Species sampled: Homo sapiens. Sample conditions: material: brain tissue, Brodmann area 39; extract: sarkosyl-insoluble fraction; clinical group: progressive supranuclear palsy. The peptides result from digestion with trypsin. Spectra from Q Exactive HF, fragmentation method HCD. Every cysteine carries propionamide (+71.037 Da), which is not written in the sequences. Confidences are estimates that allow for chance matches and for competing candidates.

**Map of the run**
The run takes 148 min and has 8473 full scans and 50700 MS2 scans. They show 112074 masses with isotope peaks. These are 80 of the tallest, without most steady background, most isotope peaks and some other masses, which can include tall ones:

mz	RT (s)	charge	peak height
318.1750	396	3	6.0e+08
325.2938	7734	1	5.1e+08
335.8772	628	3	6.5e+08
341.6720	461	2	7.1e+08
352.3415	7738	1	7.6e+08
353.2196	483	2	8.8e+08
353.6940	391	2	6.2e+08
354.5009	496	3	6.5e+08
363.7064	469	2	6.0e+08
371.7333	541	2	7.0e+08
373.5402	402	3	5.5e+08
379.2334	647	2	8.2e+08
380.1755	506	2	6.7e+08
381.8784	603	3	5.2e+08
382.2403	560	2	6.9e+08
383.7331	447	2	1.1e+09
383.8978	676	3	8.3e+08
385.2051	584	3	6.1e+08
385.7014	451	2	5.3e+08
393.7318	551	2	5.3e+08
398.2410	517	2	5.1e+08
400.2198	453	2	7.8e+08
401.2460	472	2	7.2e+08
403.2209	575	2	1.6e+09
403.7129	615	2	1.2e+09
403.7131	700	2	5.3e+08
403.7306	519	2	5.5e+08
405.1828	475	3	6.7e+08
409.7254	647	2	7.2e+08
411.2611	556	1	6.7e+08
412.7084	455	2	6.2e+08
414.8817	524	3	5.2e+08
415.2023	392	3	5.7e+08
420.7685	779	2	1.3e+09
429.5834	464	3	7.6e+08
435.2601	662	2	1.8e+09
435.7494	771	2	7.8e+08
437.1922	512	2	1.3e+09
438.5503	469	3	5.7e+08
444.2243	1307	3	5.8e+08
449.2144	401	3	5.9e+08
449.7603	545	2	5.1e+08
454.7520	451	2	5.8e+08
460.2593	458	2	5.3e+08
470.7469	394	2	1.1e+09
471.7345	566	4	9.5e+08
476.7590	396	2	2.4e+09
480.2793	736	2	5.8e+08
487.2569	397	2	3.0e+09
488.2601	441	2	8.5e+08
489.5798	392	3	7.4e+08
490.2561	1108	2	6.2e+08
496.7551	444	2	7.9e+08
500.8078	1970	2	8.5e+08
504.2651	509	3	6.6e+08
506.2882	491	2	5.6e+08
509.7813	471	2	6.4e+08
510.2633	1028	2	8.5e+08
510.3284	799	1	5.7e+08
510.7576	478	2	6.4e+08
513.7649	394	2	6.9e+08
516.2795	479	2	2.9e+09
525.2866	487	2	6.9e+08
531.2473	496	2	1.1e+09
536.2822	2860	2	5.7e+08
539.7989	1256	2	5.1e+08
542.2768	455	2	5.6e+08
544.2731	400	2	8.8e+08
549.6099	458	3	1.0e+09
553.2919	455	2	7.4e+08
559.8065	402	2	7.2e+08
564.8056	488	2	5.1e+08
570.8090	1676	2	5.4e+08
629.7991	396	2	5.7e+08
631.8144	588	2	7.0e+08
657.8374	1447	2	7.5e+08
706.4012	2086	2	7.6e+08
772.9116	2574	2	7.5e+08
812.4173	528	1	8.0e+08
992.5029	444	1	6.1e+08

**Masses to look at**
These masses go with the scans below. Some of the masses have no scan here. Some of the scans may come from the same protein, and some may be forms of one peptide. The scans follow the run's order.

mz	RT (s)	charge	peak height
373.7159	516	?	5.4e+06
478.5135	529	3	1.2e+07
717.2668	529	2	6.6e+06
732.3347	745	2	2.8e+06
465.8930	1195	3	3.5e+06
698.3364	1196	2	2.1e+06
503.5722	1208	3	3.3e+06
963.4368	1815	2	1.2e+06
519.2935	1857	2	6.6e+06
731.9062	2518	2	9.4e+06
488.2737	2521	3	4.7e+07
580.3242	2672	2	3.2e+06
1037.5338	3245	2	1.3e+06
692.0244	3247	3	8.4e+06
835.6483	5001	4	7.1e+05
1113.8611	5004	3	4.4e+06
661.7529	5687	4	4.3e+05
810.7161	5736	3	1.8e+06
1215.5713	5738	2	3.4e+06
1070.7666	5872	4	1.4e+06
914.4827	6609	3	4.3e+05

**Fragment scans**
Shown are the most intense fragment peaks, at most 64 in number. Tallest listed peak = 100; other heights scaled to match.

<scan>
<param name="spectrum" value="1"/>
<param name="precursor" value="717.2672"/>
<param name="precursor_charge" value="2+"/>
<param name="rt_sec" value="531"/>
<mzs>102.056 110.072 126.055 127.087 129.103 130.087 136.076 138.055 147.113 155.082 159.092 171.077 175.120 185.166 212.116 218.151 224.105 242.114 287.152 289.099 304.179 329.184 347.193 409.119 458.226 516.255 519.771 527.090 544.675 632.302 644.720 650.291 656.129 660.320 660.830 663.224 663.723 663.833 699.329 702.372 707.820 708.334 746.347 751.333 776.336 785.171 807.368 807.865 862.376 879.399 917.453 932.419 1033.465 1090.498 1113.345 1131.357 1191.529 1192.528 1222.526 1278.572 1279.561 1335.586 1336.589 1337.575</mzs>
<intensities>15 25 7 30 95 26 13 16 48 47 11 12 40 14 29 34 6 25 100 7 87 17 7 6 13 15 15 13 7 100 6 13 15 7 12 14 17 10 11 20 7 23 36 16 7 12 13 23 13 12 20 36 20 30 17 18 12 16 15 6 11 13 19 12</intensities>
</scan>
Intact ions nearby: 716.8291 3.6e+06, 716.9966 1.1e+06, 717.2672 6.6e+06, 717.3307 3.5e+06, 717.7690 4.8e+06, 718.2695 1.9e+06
ID: FRPDMEEEEAK with an iron(III) ion in place of three protons (+52.911 Da); the site is not settled
Assignment confidence: 90%
Other candidates: n/a
Annotation: 102.056 [immonium E]; 129.103 [y1-H2O]; 130.087 [y1-NH3]; 147.113 [y1]; 218.151 [y2]; 287.152 [b2-NH3]; 304.179 [b2]; 329.184 [y3-H2O]; 347.193 [y3]; 458.226 [y4-H2O]; 516.255 [b4]; 776.336 [b6]; 1113.345 [y9-NH3]

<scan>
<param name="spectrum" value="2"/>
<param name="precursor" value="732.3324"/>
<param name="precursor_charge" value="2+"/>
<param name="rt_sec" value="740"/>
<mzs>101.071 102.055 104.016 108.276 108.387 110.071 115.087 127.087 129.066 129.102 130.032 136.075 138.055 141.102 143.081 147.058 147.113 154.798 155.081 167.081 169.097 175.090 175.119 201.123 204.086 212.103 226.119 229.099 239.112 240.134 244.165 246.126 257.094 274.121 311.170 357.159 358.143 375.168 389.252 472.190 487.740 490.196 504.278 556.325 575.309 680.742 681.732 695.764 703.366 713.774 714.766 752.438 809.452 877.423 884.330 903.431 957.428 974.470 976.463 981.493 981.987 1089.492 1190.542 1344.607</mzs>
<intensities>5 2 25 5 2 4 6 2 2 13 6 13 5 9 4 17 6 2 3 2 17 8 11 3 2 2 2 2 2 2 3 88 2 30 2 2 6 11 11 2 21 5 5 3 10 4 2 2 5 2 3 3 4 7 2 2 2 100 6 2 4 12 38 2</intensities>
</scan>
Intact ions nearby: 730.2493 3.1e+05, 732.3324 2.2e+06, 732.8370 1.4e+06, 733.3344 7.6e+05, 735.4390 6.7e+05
ID: CVTDPCQADTIR
Assignment confidence: 99%
Other candidates: n/a
Annotation: 101.071 [immonium Q]; 147.058 [a1]; 175.119 [y1]; 201.123 [internal-VT]; 246.126 [a2]; 274.121 [b2]; 357.159 [b3-H2O]; 375.168 [b3]; 389.252 [y3]; 472.190 [b4-H2O]; 487.740 [y8++]; 490.196 [b4]; 504.278 [y4]; 575.309 [y5]; 703.366 [y6]; 877.423 [y7]; 957.428 [y8-NH3]; 974.470 [y8]; 1089.492 [y9]; 1190.542 [y10]

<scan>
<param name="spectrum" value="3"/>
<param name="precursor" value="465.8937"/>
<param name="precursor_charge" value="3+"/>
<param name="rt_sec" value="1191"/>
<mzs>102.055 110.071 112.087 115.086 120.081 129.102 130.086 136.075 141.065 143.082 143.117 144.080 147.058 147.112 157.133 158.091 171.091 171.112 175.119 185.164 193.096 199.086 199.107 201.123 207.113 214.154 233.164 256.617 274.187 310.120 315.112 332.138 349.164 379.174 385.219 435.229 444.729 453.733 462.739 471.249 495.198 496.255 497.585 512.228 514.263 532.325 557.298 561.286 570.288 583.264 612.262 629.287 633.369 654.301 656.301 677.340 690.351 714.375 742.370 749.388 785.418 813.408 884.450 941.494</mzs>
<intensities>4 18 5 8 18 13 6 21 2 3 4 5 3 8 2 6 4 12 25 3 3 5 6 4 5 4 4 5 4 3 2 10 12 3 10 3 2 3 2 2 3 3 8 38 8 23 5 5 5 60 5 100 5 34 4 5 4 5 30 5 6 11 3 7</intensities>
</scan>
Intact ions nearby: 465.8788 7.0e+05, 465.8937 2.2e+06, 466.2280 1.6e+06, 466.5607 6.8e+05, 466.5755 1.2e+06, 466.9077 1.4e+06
ID: RLDEDLAAYCR
Assignment confidence: 99%
Other candidates: n/a
Annotation: 102.055 [immonium E]; 112.087 [immonium R-NH3]; 115.086 [internal-AA-CO]; 136.075 [immonium Y]; 143.082 [internal-AA]; 158.091 [y1-NH3]; 175.119 [y1]; 256.617 [y3++]; 332.138 [y2-NH3]; 349.164 [y2]; 385.219 [b3]; 495.198 [y3-NH3]; 496.255 [b4-H2O]; 512.228 [y3]; 514.263 [b4]; 583.264 [y4]; 612.262 [b5-NH3]; 629.287 [b5]; 654.301 [y5]; 714.375 [a6]; 742.370 [b6]; 785.418 [a7]; 813.408 [b7]; 884.450 [b8]

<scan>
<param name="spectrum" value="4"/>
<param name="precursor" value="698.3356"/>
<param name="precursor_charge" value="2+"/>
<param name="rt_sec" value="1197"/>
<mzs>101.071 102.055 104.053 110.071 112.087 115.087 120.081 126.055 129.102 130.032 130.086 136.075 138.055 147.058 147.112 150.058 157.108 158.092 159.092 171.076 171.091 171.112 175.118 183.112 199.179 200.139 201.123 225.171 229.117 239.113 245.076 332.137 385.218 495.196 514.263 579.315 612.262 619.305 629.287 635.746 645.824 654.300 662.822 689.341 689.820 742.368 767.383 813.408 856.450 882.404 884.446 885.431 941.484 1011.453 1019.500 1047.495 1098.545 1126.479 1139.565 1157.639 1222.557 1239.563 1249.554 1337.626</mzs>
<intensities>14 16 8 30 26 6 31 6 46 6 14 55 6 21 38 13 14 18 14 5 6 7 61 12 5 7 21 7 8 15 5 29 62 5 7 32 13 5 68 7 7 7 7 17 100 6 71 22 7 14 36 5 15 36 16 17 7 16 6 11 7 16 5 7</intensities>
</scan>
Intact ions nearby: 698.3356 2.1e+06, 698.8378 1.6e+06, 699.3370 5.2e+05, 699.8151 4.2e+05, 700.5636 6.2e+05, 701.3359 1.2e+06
Same neutral mass as scan 3, at another charge and at about the same time. Recurring here: scan 3's b3, b4, b5, b6, b7, b8, y1 and y5.
ID: RLDEDLAAYCR
Assignment confidence: 99%
Other candidates: n/a
Annotation: 102.055 [immonium E]; 112.087 [immonium R-NH3]; 136.075 [immonium Y]; 157.108 [y1-H2O]; 158.092 [y1-NH3]; 175.118 [y1]; 201.123 [internal-LD-CO]; 229.117 [internal-LD]; 245.076 [internal-DE]; 332.137 [y2-NH3]; 385.218 [b3]; 495.196 [y3-NH3]; 514.263 [b4]; 612.262 [b5-NH3]; 629.287 [b5]; 654.300 [y5]; 689.820 [parent-NH3++]; 742.368 [b6]; 767.383 [y6]; 813.408 [b7]; 856.450 [a8]; 882.404 [y7]; 884.446 [b8]; 1011.453 [y8]; 1126.479 [y9]; 1239.563 [y10]

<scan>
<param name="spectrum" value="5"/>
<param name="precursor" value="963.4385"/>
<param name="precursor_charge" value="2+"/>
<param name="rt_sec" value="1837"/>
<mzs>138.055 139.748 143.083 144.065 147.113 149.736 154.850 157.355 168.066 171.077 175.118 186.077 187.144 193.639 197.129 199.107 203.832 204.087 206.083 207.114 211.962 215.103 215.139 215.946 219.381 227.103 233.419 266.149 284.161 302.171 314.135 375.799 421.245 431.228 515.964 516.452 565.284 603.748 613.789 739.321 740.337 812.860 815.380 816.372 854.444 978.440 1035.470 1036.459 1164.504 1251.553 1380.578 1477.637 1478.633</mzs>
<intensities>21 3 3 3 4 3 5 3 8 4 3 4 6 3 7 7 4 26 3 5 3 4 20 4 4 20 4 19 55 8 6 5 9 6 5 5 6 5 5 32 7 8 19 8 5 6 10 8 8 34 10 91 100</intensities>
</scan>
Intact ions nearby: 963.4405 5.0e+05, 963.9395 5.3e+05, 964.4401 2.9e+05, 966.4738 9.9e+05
ID: ITSFPESEGYSYETSTK
Assignment confidence: 99%
Other candidates: n/a
Annotation: 147.113 [y1]; 187.144 [a2]; 197.129 [b2-H2O]; 199.107 [internal-PE-CO]; 215.139 [b2]; 227.103 [internal-PE]; 284.161 [b3-H2O]; 302.171 [b3]; 314.135 [internal-PES]; 431.228 [b4-H2O]; 565.284 [y5]; 739.321 [y13++]; 812.860 [y14++]; 815.380 [y7]; 978.440 [y8]; 1035.470 [y9]; 1164.504 [y10]; 1380.578 [y12]; 1477.637 [y13]; 1478.633 [y13 isotope]

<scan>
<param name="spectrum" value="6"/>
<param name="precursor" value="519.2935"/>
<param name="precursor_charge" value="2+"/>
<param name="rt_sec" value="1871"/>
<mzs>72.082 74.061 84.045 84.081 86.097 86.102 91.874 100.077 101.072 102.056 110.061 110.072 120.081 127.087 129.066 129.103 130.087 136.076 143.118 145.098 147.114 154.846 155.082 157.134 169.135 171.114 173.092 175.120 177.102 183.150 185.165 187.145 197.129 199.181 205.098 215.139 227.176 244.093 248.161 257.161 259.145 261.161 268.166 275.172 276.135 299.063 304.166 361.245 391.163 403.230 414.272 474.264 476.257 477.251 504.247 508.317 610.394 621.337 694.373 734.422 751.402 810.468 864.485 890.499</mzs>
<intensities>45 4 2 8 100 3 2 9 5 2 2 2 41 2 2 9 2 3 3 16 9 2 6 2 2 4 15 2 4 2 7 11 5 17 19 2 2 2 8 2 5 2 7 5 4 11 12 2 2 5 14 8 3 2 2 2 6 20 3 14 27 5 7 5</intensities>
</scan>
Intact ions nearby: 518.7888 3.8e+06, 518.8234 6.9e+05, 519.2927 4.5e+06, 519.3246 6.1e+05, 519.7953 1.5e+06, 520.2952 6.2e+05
ID: FGVIFAGAQK
Assignment confidence: 99%
Other candidates: n/a
Annotation: 72.082 [immonium V]; 84.045 [immonium Q-NH3]; 84.081 [immonium K-NH3]; 86.097 [immonium L/I]; 101.072 [immonium Q]; 120.081 [immonium F]; 129.066 [internal-AG]; 129.103 [y1-H2O]; 130.087 [y1-NH3]; 147.114 [y1]; 177.102 [a2]; 205.098 [b2]; 257.161 [y2-H2O]; 261.161 [internal-IF]; 275.172 [y2]; 276.135 [internal-FAG]; 304.166 [b3]; 403.230 [y4]; 474.264 [y5]; 621.337 [y6]; 734.422 [y7]

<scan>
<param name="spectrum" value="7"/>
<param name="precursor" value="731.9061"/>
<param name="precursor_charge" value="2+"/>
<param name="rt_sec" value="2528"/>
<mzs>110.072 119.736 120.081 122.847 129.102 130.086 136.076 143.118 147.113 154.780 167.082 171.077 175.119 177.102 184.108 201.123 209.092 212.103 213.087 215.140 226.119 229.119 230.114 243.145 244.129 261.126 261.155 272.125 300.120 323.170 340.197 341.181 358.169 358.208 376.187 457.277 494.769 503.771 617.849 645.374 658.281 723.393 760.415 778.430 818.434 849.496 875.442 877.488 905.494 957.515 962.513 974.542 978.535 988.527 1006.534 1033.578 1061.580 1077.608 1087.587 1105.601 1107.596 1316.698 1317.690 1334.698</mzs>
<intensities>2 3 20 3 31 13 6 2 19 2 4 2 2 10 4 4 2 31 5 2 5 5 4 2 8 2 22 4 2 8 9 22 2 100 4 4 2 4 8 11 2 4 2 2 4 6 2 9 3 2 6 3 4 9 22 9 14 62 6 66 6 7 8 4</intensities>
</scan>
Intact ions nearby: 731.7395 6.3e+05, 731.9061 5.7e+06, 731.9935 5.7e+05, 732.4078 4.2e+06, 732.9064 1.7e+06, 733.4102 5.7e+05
ID: LDFLRPYTVPNK
Assignment confidence: 99%
Other candidates: n/a
Annotation: 120.081 [immonium F]; 129.102 [y1-H2O]; 130.086 [y1-NH3]; 136.076 [immonium Y]; 147.113 [y1]; 184.108 [internal-PN-CO]; 201.123 [a2]; 212.103 [internal-PN]; 229.119 [b2]; 243.145 [y2-H2O]; 244.129 [y2-NH3]; 261.155 [y2]; 340.197 [y3-H2O]; 341.181 [y3-NH3]; 358.208 [y3]; 376.187 [b3]; 457.277 [y4]; 494.769 [b8-H2O++]; 503.771 [b8++]; 617.849 [y10++]; 645.374 [b5]; 723.393 [parent-NH3++]; 818.434 [y7]; 877.488 [a7]; 905.494 [b7]; 957.515 [y8-NH3]; 974.542 [y8]; 978.535 [a8]; 988.527 [b8-H2O]; 1006.534 [b8]; 1077.608 [a9]; 1087.587 [b9-H2O]; 1105.601 [b9]; 1316.698 [b11]; 1317.690 [b11 isotope]

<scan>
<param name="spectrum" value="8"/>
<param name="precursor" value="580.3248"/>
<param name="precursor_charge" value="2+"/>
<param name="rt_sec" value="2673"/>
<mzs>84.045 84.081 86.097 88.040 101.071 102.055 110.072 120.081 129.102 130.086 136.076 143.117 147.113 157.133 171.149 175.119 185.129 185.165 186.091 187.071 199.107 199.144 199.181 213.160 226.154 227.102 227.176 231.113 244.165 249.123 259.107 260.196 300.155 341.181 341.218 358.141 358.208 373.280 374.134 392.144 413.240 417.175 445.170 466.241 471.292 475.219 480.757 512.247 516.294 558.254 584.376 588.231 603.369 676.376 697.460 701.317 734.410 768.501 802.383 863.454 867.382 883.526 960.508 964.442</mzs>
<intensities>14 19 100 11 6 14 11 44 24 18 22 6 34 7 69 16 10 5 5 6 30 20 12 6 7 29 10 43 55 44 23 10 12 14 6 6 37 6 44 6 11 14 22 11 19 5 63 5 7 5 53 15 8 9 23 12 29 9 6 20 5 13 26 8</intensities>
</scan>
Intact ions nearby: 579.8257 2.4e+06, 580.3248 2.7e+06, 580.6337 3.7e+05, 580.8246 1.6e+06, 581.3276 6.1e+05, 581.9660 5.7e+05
ID: EFDAILINPK
Assignment confidence: 90%
Other candidates: n/a
Annotation: 84.045 [immonium E-H2O]; 84.081 [immonium K-NH3]; 86.097 [immonium L/I]; 88.040 [immonium D]; 102.055 [a1]; 120.081 [immonium F]; 129.102 [y1-H2O]; 130.086 [y1-NH3]; 147.113 [y1]; 157.133 [internal-AI-CO]; 185.129 [internal-AI]; 187.071 [internal-DA]; 199.181 [internal-IL-CO]; 226.154 [y2-H2O]; 227.176 [internal-IL]; 244.165 [y2]; 249.123 [a2]; 259.107 [b2-H2O]; 300.155 [internal-DAI]; 341.181 [y3-NH3]; 341.218 [internal-LIN]; 358.208 [y3]; 374.134 [b3-H2O]; 392.144 [b3]; 413.240 [internal-DAIL]; 445.170 [b4-H2O]; 471.292 [y4]; 558.254 [b5-H2O]; 584.376 [y5]; 697.460 [y6]; 768.501 [y7]; 883.526 [y8]
Probable co-eluting peptide: VVPEMTEILK/2 at m/z 579.83, with 199.144 [b2]; 260.196 [y2]; 373.280 [y3]; 603.369 [y5]; 734.410 [y6]; 863.454 [y7]; 960.508 [y8]

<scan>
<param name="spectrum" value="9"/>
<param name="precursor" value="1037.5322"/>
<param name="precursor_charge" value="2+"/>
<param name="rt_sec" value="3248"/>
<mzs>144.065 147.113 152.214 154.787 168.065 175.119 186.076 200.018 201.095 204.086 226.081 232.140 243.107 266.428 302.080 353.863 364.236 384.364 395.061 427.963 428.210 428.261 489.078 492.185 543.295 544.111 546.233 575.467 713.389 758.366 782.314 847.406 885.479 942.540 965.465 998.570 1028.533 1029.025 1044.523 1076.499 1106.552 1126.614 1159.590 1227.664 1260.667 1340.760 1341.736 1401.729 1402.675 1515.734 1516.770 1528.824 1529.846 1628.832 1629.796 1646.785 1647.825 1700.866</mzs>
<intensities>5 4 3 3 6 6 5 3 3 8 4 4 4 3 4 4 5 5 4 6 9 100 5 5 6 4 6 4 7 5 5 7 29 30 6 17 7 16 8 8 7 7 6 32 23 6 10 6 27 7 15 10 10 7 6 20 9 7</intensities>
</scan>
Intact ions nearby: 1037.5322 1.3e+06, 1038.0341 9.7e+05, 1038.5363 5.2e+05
ID: KACGDSTLTQITAGLDPVGR
Assignment confidence: 99%
Other candidates: n/a
Annotation: 175.119 [y1]; 232.140 [y2]; 428.261 [y4]; 543.295 [y5]; 546.233 [b5]; 713.389 [y7]; 847.406 [b8]; 885.479 [y9]; 998.570 [y10]; 1028.533 [parent-H2O++]; 1029.025 [parent-NH3++]; 1076.499 [b10]; 1126.614 [y11]; 1227.664 [y12]; 1340.760 [y13]; 1528.824 [y15]; 1629.796 [b16-NH3]; 1646.785 [b16]; 1700.866 [y17]

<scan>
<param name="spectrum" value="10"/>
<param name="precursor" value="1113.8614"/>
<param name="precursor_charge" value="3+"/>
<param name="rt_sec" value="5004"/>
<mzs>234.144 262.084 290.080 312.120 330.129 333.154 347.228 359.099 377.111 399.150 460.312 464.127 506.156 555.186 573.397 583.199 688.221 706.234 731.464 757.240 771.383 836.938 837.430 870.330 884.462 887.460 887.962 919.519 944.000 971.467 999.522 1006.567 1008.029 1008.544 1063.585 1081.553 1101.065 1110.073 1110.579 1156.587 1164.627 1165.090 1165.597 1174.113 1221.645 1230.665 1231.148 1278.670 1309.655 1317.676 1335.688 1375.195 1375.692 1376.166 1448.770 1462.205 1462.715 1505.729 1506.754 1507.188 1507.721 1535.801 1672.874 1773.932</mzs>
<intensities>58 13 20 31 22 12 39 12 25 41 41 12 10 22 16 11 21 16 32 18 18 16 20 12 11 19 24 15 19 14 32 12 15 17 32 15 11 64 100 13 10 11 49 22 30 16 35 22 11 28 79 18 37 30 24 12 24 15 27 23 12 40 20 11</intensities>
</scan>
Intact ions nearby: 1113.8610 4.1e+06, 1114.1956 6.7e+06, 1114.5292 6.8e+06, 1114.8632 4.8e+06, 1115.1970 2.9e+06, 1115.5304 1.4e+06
ID: EAESCDCLQGFQLTHSLGGGTGSGMGTLLISK
Assignment confidence: 70%
Other candidates: EAESCDCLQGFQLTHSLGGGTGSGMGTLLLSK, probability 30%
Annotation (best match): 234.144 [y2]; 262.084 [internal-SC]; 290.080 [internal-CD]; 312.120 [b3-H2O]; 330.129 [b3]; 333.154 [internal-QGF]; 347.228 [y3]; 359.099 [internal-SCD-H2O]; 377.111 [internal-SCD]; 399.150 [b4-H2O]; 460.312 [y4]; 464.127 [internal-CDC]; 506.156 [internal-ESCD]; 573.397 [y5]; 688.221 [b6-H2O]; 706.234 [b6]; 731.464 [y7]; 836.938 [y18++]; 887.460 [y19++]; 887.962 [y19++ isotope]; 919.519 [y9]; 944.000 [y20++]; 999.522 [y21-NH3++]; 1006.567 [y10]; 1008.029 [y21++]; 1063.585 [y11]; 1081.553 [y22++]; 1101.065 [y23-H2O++]; 1110.073 [y23++]; 1110.579 [y23++ isotope]; 1164.627 [y12]; 1165.090 [y24-H2O++]; 1165.597 [y24-NH3++]; 1174.113 [y24++]; 1221.645 [y13]; 1230.665 [y25++]; 1278.670 [y14]; 1317.676 [y26++]; 1335.688 [y15]; 1375.195 [y27++]; 1375.692 [y27++ isotope]; 1448.770 [y16]; 1462.205 [y28++]; 1462.715 [y28++ isotope]; 1505.729 [y29++]; 1535.801 [y17]; 1672.874 [y18]; 1773.932 [y19]

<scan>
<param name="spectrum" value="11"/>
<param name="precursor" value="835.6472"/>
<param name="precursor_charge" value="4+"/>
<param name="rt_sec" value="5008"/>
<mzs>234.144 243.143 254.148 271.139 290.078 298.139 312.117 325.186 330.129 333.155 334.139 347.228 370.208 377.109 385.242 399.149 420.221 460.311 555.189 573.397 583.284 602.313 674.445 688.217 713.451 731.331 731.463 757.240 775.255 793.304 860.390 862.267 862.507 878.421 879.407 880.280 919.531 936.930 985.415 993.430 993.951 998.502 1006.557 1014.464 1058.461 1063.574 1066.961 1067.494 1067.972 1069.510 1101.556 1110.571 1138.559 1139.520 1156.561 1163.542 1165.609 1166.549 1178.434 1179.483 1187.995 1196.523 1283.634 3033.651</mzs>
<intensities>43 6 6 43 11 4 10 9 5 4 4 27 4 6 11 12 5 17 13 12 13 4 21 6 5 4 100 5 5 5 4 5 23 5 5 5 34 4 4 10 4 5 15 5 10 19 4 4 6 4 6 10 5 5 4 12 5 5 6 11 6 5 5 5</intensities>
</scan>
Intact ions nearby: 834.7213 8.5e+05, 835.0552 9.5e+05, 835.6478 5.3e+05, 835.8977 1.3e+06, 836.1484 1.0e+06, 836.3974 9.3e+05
ID: EAESCDCLQGFQLTHSLGGGTGSGMGTLLISK
Assignment confidence: 60%
Other candidates: EAESCDCLQGFQLTHSLGGGTGSGMGTLLLSK, probability 25%
Annotation (best match): 234.144 [y2]; 290.078 [internal-CD]; 312.117 [b3-H2O]; 330.129 [b3]; 333.155 [internal-QGF]; 347.228 [y3]; 377.109 [internal-SCD]; 385.242 [internal-GTLL]; 399.149 [b4-H2O]; 460.311 [y4]; 573.397 [y5]; 674.445 [y6]; 688.217 [b6-H2O]; 713.451 [y7-H2O]; 731.463 [y7]; 862.267 [b7-H2O]; 862.507 [y8]; 880.280 [b7]; 919.531 [y9]; 1006.557 [y10]; 1063.574 [y11]; 1101.556 [y23-NH3++]; 1178.434 [b10]

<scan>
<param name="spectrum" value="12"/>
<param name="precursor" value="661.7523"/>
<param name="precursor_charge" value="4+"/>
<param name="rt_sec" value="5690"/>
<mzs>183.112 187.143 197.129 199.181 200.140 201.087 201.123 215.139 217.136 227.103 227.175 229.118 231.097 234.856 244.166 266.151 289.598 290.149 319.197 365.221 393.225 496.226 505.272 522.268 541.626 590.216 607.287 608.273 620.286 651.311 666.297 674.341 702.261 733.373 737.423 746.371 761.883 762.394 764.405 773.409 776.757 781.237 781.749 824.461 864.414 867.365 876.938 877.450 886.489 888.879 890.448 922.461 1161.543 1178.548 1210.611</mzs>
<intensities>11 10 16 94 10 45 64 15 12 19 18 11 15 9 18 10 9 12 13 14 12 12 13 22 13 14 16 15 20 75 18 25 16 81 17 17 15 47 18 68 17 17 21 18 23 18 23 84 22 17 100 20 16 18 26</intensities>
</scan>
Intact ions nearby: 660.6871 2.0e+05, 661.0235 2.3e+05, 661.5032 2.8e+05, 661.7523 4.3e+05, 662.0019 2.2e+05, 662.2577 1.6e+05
ID: unknown

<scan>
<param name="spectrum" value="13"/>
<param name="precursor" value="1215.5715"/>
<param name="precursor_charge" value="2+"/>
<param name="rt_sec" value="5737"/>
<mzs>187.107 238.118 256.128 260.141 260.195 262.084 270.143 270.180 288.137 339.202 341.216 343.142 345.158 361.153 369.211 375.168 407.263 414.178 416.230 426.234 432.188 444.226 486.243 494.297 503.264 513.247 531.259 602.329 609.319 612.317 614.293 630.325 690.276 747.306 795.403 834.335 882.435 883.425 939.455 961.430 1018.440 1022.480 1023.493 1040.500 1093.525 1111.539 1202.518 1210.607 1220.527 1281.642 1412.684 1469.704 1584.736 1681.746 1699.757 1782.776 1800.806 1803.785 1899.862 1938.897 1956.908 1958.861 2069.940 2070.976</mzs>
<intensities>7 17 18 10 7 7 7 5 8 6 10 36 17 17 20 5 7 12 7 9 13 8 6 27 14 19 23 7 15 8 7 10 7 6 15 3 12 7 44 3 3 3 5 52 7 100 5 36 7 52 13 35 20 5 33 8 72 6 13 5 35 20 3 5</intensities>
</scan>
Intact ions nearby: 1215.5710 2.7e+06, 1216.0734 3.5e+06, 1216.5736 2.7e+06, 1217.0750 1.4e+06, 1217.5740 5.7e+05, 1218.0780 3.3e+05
ID: VSCLGVTDDGMAVATGSWDSFLK
Assignment confidence: 99%
Other candidates: n/a
Annotation: 187.107 [b2]; 260.141 [internal-CL-CO]; 260.195 [y2]; 262.084 [internal-SC]; 270.180 [internal-LGV]; 288.137 [internal-CL]; 343.142 [b3-H2O]; 345.158 [internal-CLG]; 361.153 [b3]; 375.168 [internal-SCL]; 407.263 [y3]; 432.188 [internal-SCLG]; 444.226 [internal-CLGV]; 494.297 [y4]; 503.264 [a5]; 513.247 [b5-H2O]; 531.259 [b5]; 602.329 [a6]; 609.319 [y5]; 612.317 [b6-H2O]; 630.325 [b6]; 795.403 [y6]; 882.435 [y7]; 939.455 [y8]; 961.430 [b9]; 1018.440 [b10]; 1040.500 [y9]; 1093.525 [y10-H2O]; 1111.539 [y10]; 1202.518 [b12-H2O]; 1210.607 [y11]; 1220.527 [b12]; 1281.642 [y12]; 1412.684 [y13]; 1469.704 [y14]; 1584.736 [y15]; 1681.746 [y16-H2O]; 1699.757 [y16]; 1800.806 [y17]; 1803.785 [b18-H2O]; 1899.862 [y18]; 1938.897 [y19-H2O]; 1956.908 [y19]

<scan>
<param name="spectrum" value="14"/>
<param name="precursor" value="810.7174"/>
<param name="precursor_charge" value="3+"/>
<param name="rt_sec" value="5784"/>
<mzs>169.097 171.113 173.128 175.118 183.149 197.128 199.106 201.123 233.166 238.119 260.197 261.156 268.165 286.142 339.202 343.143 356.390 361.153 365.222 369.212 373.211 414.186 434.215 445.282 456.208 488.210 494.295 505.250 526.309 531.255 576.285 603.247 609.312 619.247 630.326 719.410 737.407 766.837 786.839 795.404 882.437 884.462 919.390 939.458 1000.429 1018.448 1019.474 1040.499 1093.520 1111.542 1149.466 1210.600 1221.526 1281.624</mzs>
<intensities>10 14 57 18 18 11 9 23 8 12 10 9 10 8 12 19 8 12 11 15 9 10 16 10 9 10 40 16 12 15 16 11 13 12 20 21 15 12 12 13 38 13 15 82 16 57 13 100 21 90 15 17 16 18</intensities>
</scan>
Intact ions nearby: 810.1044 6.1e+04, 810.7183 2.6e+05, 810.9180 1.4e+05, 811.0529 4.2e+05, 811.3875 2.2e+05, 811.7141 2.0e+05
The same neutral mass as scan 13, in a different charge state. Shared peaks include that scan's y4, y6, y7, y8, y9, y10, y11 and y12.
ID: VSCLGVTDDGMAVATGSWDSFLK
Assignment confidence: 99%
Other candidates: n/a
Annotation: 169.097 [b2-H2O]; 171.113 [internal-LG]; 173.128 [internal-VT-CO]; 201.123 [internal-VT]; 233.166 [internal-FL-CO]; 260.197 [y2]; 261.156 [internal-FL]; 343.143 [b3-H2O]; 361.153 [b3]; 494.295 [y4]; 531.255 [b5]; 630.326 [b6]; 795.404 [y6]; 882.437 [y7]; 939.458 [y8]; 1000.429 [b10-H2O]; 1018.448 [b10]; 1040.499 [y9]; 1093.520 [y10-H2O]; 1111.542 [y10]; 1210.600 [y11]; 1281.624 [y12]

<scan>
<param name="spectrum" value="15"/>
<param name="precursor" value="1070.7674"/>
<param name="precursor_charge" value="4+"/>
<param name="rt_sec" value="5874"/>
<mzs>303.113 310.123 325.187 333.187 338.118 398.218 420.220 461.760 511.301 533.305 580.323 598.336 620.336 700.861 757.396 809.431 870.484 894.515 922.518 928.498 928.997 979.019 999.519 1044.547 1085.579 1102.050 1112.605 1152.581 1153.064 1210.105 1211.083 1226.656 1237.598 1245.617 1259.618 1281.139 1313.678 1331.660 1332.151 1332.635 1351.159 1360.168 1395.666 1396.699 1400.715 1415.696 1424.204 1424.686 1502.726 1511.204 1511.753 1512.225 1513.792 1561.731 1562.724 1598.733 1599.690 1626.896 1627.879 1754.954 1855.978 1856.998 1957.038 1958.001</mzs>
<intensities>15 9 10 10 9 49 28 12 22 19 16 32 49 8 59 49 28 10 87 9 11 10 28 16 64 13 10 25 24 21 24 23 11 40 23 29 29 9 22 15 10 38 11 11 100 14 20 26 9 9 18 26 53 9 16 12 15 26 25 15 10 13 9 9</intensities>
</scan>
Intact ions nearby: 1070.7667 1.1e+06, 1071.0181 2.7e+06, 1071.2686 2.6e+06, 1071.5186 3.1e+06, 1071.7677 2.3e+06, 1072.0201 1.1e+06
ID: IHFISPNIYCCGAGTAADTDMTTQLISSNLELHSLSTGR
Assignment confidence: 99%
Other candidates: n/a
Annotation: 303.113 [internal-CGA]; 310.123 [internal-YC-CO]; 325.187 [internal-PNI]; 333.187 [y3]; 338.118 [internal-YC]; 398.218 [b3]; 420.220 [y4]; 461.760 [b8++]; 511.301 [b4]; 533.305 [y5]; 580.323 [b5-H2O]; 598.336 [b5]; 620.336 [y6]; 700.861 [y13++]; 757.396 [y7]; 809.431 [b7]; 870.484 [y8]; 894.515 [a8]; 922.518 [b8]; 928.498 [y17++]; 928.997 [y17++ isotope]; 979.019 [y18++]; 999.519 [y9]; 1044.547 [y19++]; 1085.579 [b9]; 1102.050 [y20++]; 1112.605 [y10]; 1152.581 [y21++]; 1210.105 [y22++]; 1226.656 [y11]; 1245.617 [y23++]; 1259.618 [b10]; 1281.139 [y24++]; 1313.678 [y12]; 1331.660 [y25++]; 1332.151 [y25++ isotope]; 1351.159 [y26-H2O++]; 1360.168 [y26++]; 1395.666 [y27++]; 1400.715 [y13]; 1415.696 [y28-NH3++]; 1424.204 [y28++]; 1502.726 [y29-NH3++]; 1511.204 [y29++]; 1513.792 [y14]; 1561.731 [b13]; 1562.724 [b13 isotope]; 1626.896 [y15]; 1754.954 [y16]; 1855.978 [y17]; 1957.038 [y18]

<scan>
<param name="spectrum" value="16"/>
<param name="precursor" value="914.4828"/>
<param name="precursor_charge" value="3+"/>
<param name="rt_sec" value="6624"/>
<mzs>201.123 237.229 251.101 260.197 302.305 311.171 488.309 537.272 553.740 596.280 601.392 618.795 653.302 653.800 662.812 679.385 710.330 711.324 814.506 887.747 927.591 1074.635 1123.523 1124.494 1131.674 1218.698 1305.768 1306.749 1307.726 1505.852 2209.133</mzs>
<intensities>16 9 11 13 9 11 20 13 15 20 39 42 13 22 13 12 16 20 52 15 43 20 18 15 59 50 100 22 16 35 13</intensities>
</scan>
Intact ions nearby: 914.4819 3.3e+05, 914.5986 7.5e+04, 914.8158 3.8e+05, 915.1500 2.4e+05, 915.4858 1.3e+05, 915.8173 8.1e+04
ID: GASIAHCPNSNLSLSSGFLNVLEVLK
Assignment confidence: 90%
Other candidates: n/a
Annotation: 201.123 [internal-SI]; 260.197 [y2]; 311.171 [b4-H2O]; 488.309 [y4]; 537.272 [b6]; 553.740 [b11-NH3++]; 601.392 [y5]; 618.795 [b12++]; 653.302 [b13-H2O++]; 653.800 [b13-NH3++]; 710.330 [b14-NH3++]; 711.324 [b7]; 814.506 [y7]; 927.591 [y8]; 1074.635 [y9]; 1131.674 [y10]; 1218.698 [y11]; 1505.852 [y14]

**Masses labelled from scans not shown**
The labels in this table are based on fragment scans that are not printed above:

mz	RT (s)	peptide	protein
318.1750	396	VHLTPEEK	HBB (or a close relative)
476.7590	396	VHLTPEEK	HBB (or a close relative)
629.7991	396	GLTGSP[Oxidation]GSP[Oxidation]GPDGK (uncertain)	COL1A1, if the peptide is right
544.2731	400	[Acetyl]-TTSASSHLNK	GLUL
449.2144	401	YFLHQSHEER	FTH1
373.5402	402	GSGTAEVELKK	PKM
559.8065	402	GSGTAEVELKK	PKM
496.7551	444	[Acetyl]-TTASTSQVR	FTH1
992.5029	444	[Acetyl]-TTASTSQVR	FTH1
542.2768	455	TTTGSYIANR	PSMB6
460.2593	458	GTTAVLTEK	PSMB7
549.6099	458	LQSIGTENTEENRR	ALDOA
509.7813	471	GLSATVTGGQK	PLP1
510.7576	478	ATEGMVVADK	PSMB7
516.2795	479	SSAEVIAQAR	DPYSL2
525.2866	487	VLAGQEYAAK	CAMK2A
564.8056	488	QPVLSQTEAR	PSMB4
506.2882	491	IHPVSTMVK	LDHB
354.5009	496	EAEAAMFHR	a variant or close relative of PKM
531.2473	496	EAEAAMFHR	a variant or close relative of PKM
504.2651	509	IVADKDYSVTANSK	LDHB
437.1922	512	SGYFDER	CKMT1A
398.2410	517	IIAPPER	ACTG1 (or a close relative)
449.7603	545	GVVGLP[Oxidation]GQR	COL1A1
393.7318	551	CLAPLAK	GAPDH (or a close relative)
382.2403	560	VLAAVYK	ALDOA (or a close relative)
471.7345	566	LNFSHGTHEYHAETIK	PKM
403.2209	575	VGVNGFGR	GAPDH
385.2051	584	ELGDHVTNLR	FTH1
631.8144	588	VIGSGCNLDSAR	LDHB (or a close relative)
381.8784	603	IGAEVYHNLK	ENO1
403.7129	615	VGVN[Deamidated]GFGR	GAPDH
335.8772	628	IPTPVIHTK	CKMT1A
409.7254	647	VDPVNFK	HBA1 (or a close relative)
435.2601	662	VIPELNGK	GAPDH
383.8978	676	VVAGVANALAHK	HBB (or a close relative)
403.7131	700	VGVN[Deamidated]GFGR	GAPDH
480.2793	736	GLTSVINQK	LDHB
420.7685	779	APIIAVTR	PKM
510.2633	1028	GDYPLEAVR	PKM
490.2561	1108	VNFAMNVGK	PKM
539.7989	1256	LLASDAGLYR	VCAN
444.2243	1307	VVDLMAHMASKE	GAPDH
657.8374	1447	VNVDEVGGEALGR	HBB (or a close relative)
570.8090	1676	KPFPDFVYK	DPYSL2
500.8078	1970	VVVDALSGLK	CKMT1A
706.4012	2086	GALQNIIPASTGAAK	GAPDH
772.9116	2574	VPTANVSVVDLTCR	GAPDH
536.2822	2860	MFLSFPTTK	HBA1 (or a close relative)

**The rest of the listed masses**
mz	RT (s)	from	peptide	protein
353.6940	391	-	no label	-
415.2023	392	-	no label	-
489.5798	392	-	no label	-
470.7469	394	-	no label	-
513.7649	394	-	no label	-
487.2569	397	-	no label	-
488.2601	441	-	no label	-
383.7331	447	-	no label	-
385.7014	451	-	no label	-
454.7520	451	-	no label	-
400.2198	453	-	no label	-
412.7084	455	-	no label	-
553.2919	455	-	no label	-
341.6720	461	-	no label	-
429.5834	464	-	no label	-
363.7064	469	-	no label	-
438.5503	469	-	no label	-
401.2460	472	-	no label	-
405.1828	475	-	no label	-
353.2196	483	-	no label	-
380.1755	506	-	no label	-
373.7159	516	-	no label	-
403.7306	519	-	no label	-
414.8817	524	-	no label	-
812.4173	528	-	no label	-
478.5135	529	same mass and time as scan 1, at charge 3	FRPDMEEEEAK, carrying an iron(III) ion in place of three protons (+52.911 Da) at an undetermined site	PSMB7
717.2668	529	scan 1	FRPDMEEEEAK and an iron(III) ion in place of three protons (+52.911 Da), position not fixed by the fragments	PSMB7
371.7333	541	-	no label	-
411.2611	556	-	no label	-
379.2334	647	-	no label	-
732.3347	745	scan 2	CVTDPCQADTIR	NELL2
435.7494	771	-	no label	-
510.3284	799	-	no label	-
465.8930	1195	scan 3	RLDEDLAAYCR	CNP
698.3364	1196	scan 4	RLDEDLAAYCR	CNP
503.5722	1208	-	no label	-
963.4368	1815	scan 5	ITSFPESEGYSYETSTK	MAP1B
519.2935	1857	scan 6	FGVIFAGAQK	PSAT1
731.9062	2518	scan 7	LDFLRPYTVPNK	PSMB7
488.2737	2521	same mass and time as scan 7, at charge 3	LDFLRPYTVPNK	PSMB7
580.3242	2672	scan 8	EFDAILINPK	GDA
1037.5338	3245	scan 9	KACGDSTLTQITAGLDPVGR	GNB2
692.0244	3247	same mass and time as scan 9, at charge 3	KACGDSTLTQITAGLDPVGR	GNB2
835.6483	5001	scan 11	EAESCDCLQGFQLTHSLGGGTGSGMGTLLISK (I or L uncertain)	TUBB4B (or a close relative)
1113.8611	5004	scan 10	EAESCDCLQGFQLTHSLGGGTGSGMGTLLISK (I or L uncertain)	TUBB4B (or a close relative)
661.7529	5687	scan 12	no label	-
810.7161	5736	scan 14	VSCLGVTDDGMAVATGSWDSFLK	GNB2 (or a close relative)
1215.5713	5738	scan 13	VSCLGVTDDGMAVATGSWDSFLK	GNB2 (or a close relative)
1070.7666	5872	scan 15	IHFISPNIYCCGAGTAADTDMTTQLISSNLELHSLSTGR	PSMB7
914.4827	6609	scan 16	GASIAHCPNSNLSLSSGFLNVLEVLK	GDA
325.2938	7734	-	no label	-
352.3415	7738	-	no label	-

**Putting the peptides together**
- Scans 1, 7 and 15: 3 peptides of Proteasome subunit beta type-7 (PSMB7, Q99436). These scans cover residues 77-115, 185-195 and 226-237 of its 277 residues.
- Scans 8 and 16: 2 peptides of Guanine deaminase (GDA, Q9Y2T3). These scans cover residues 295-320 and 394-403 of its 454 residues.
- Scans 9, 13 and 14: 2 peptides of Guanine nucleotide-binding protein G(I)/G(S)/G(T) subunit beta-2 (GNB2, P62879). These scans cover residues 23-42 and 315-337 of its 340 residues. 1 of the peptides could also come from a close relative.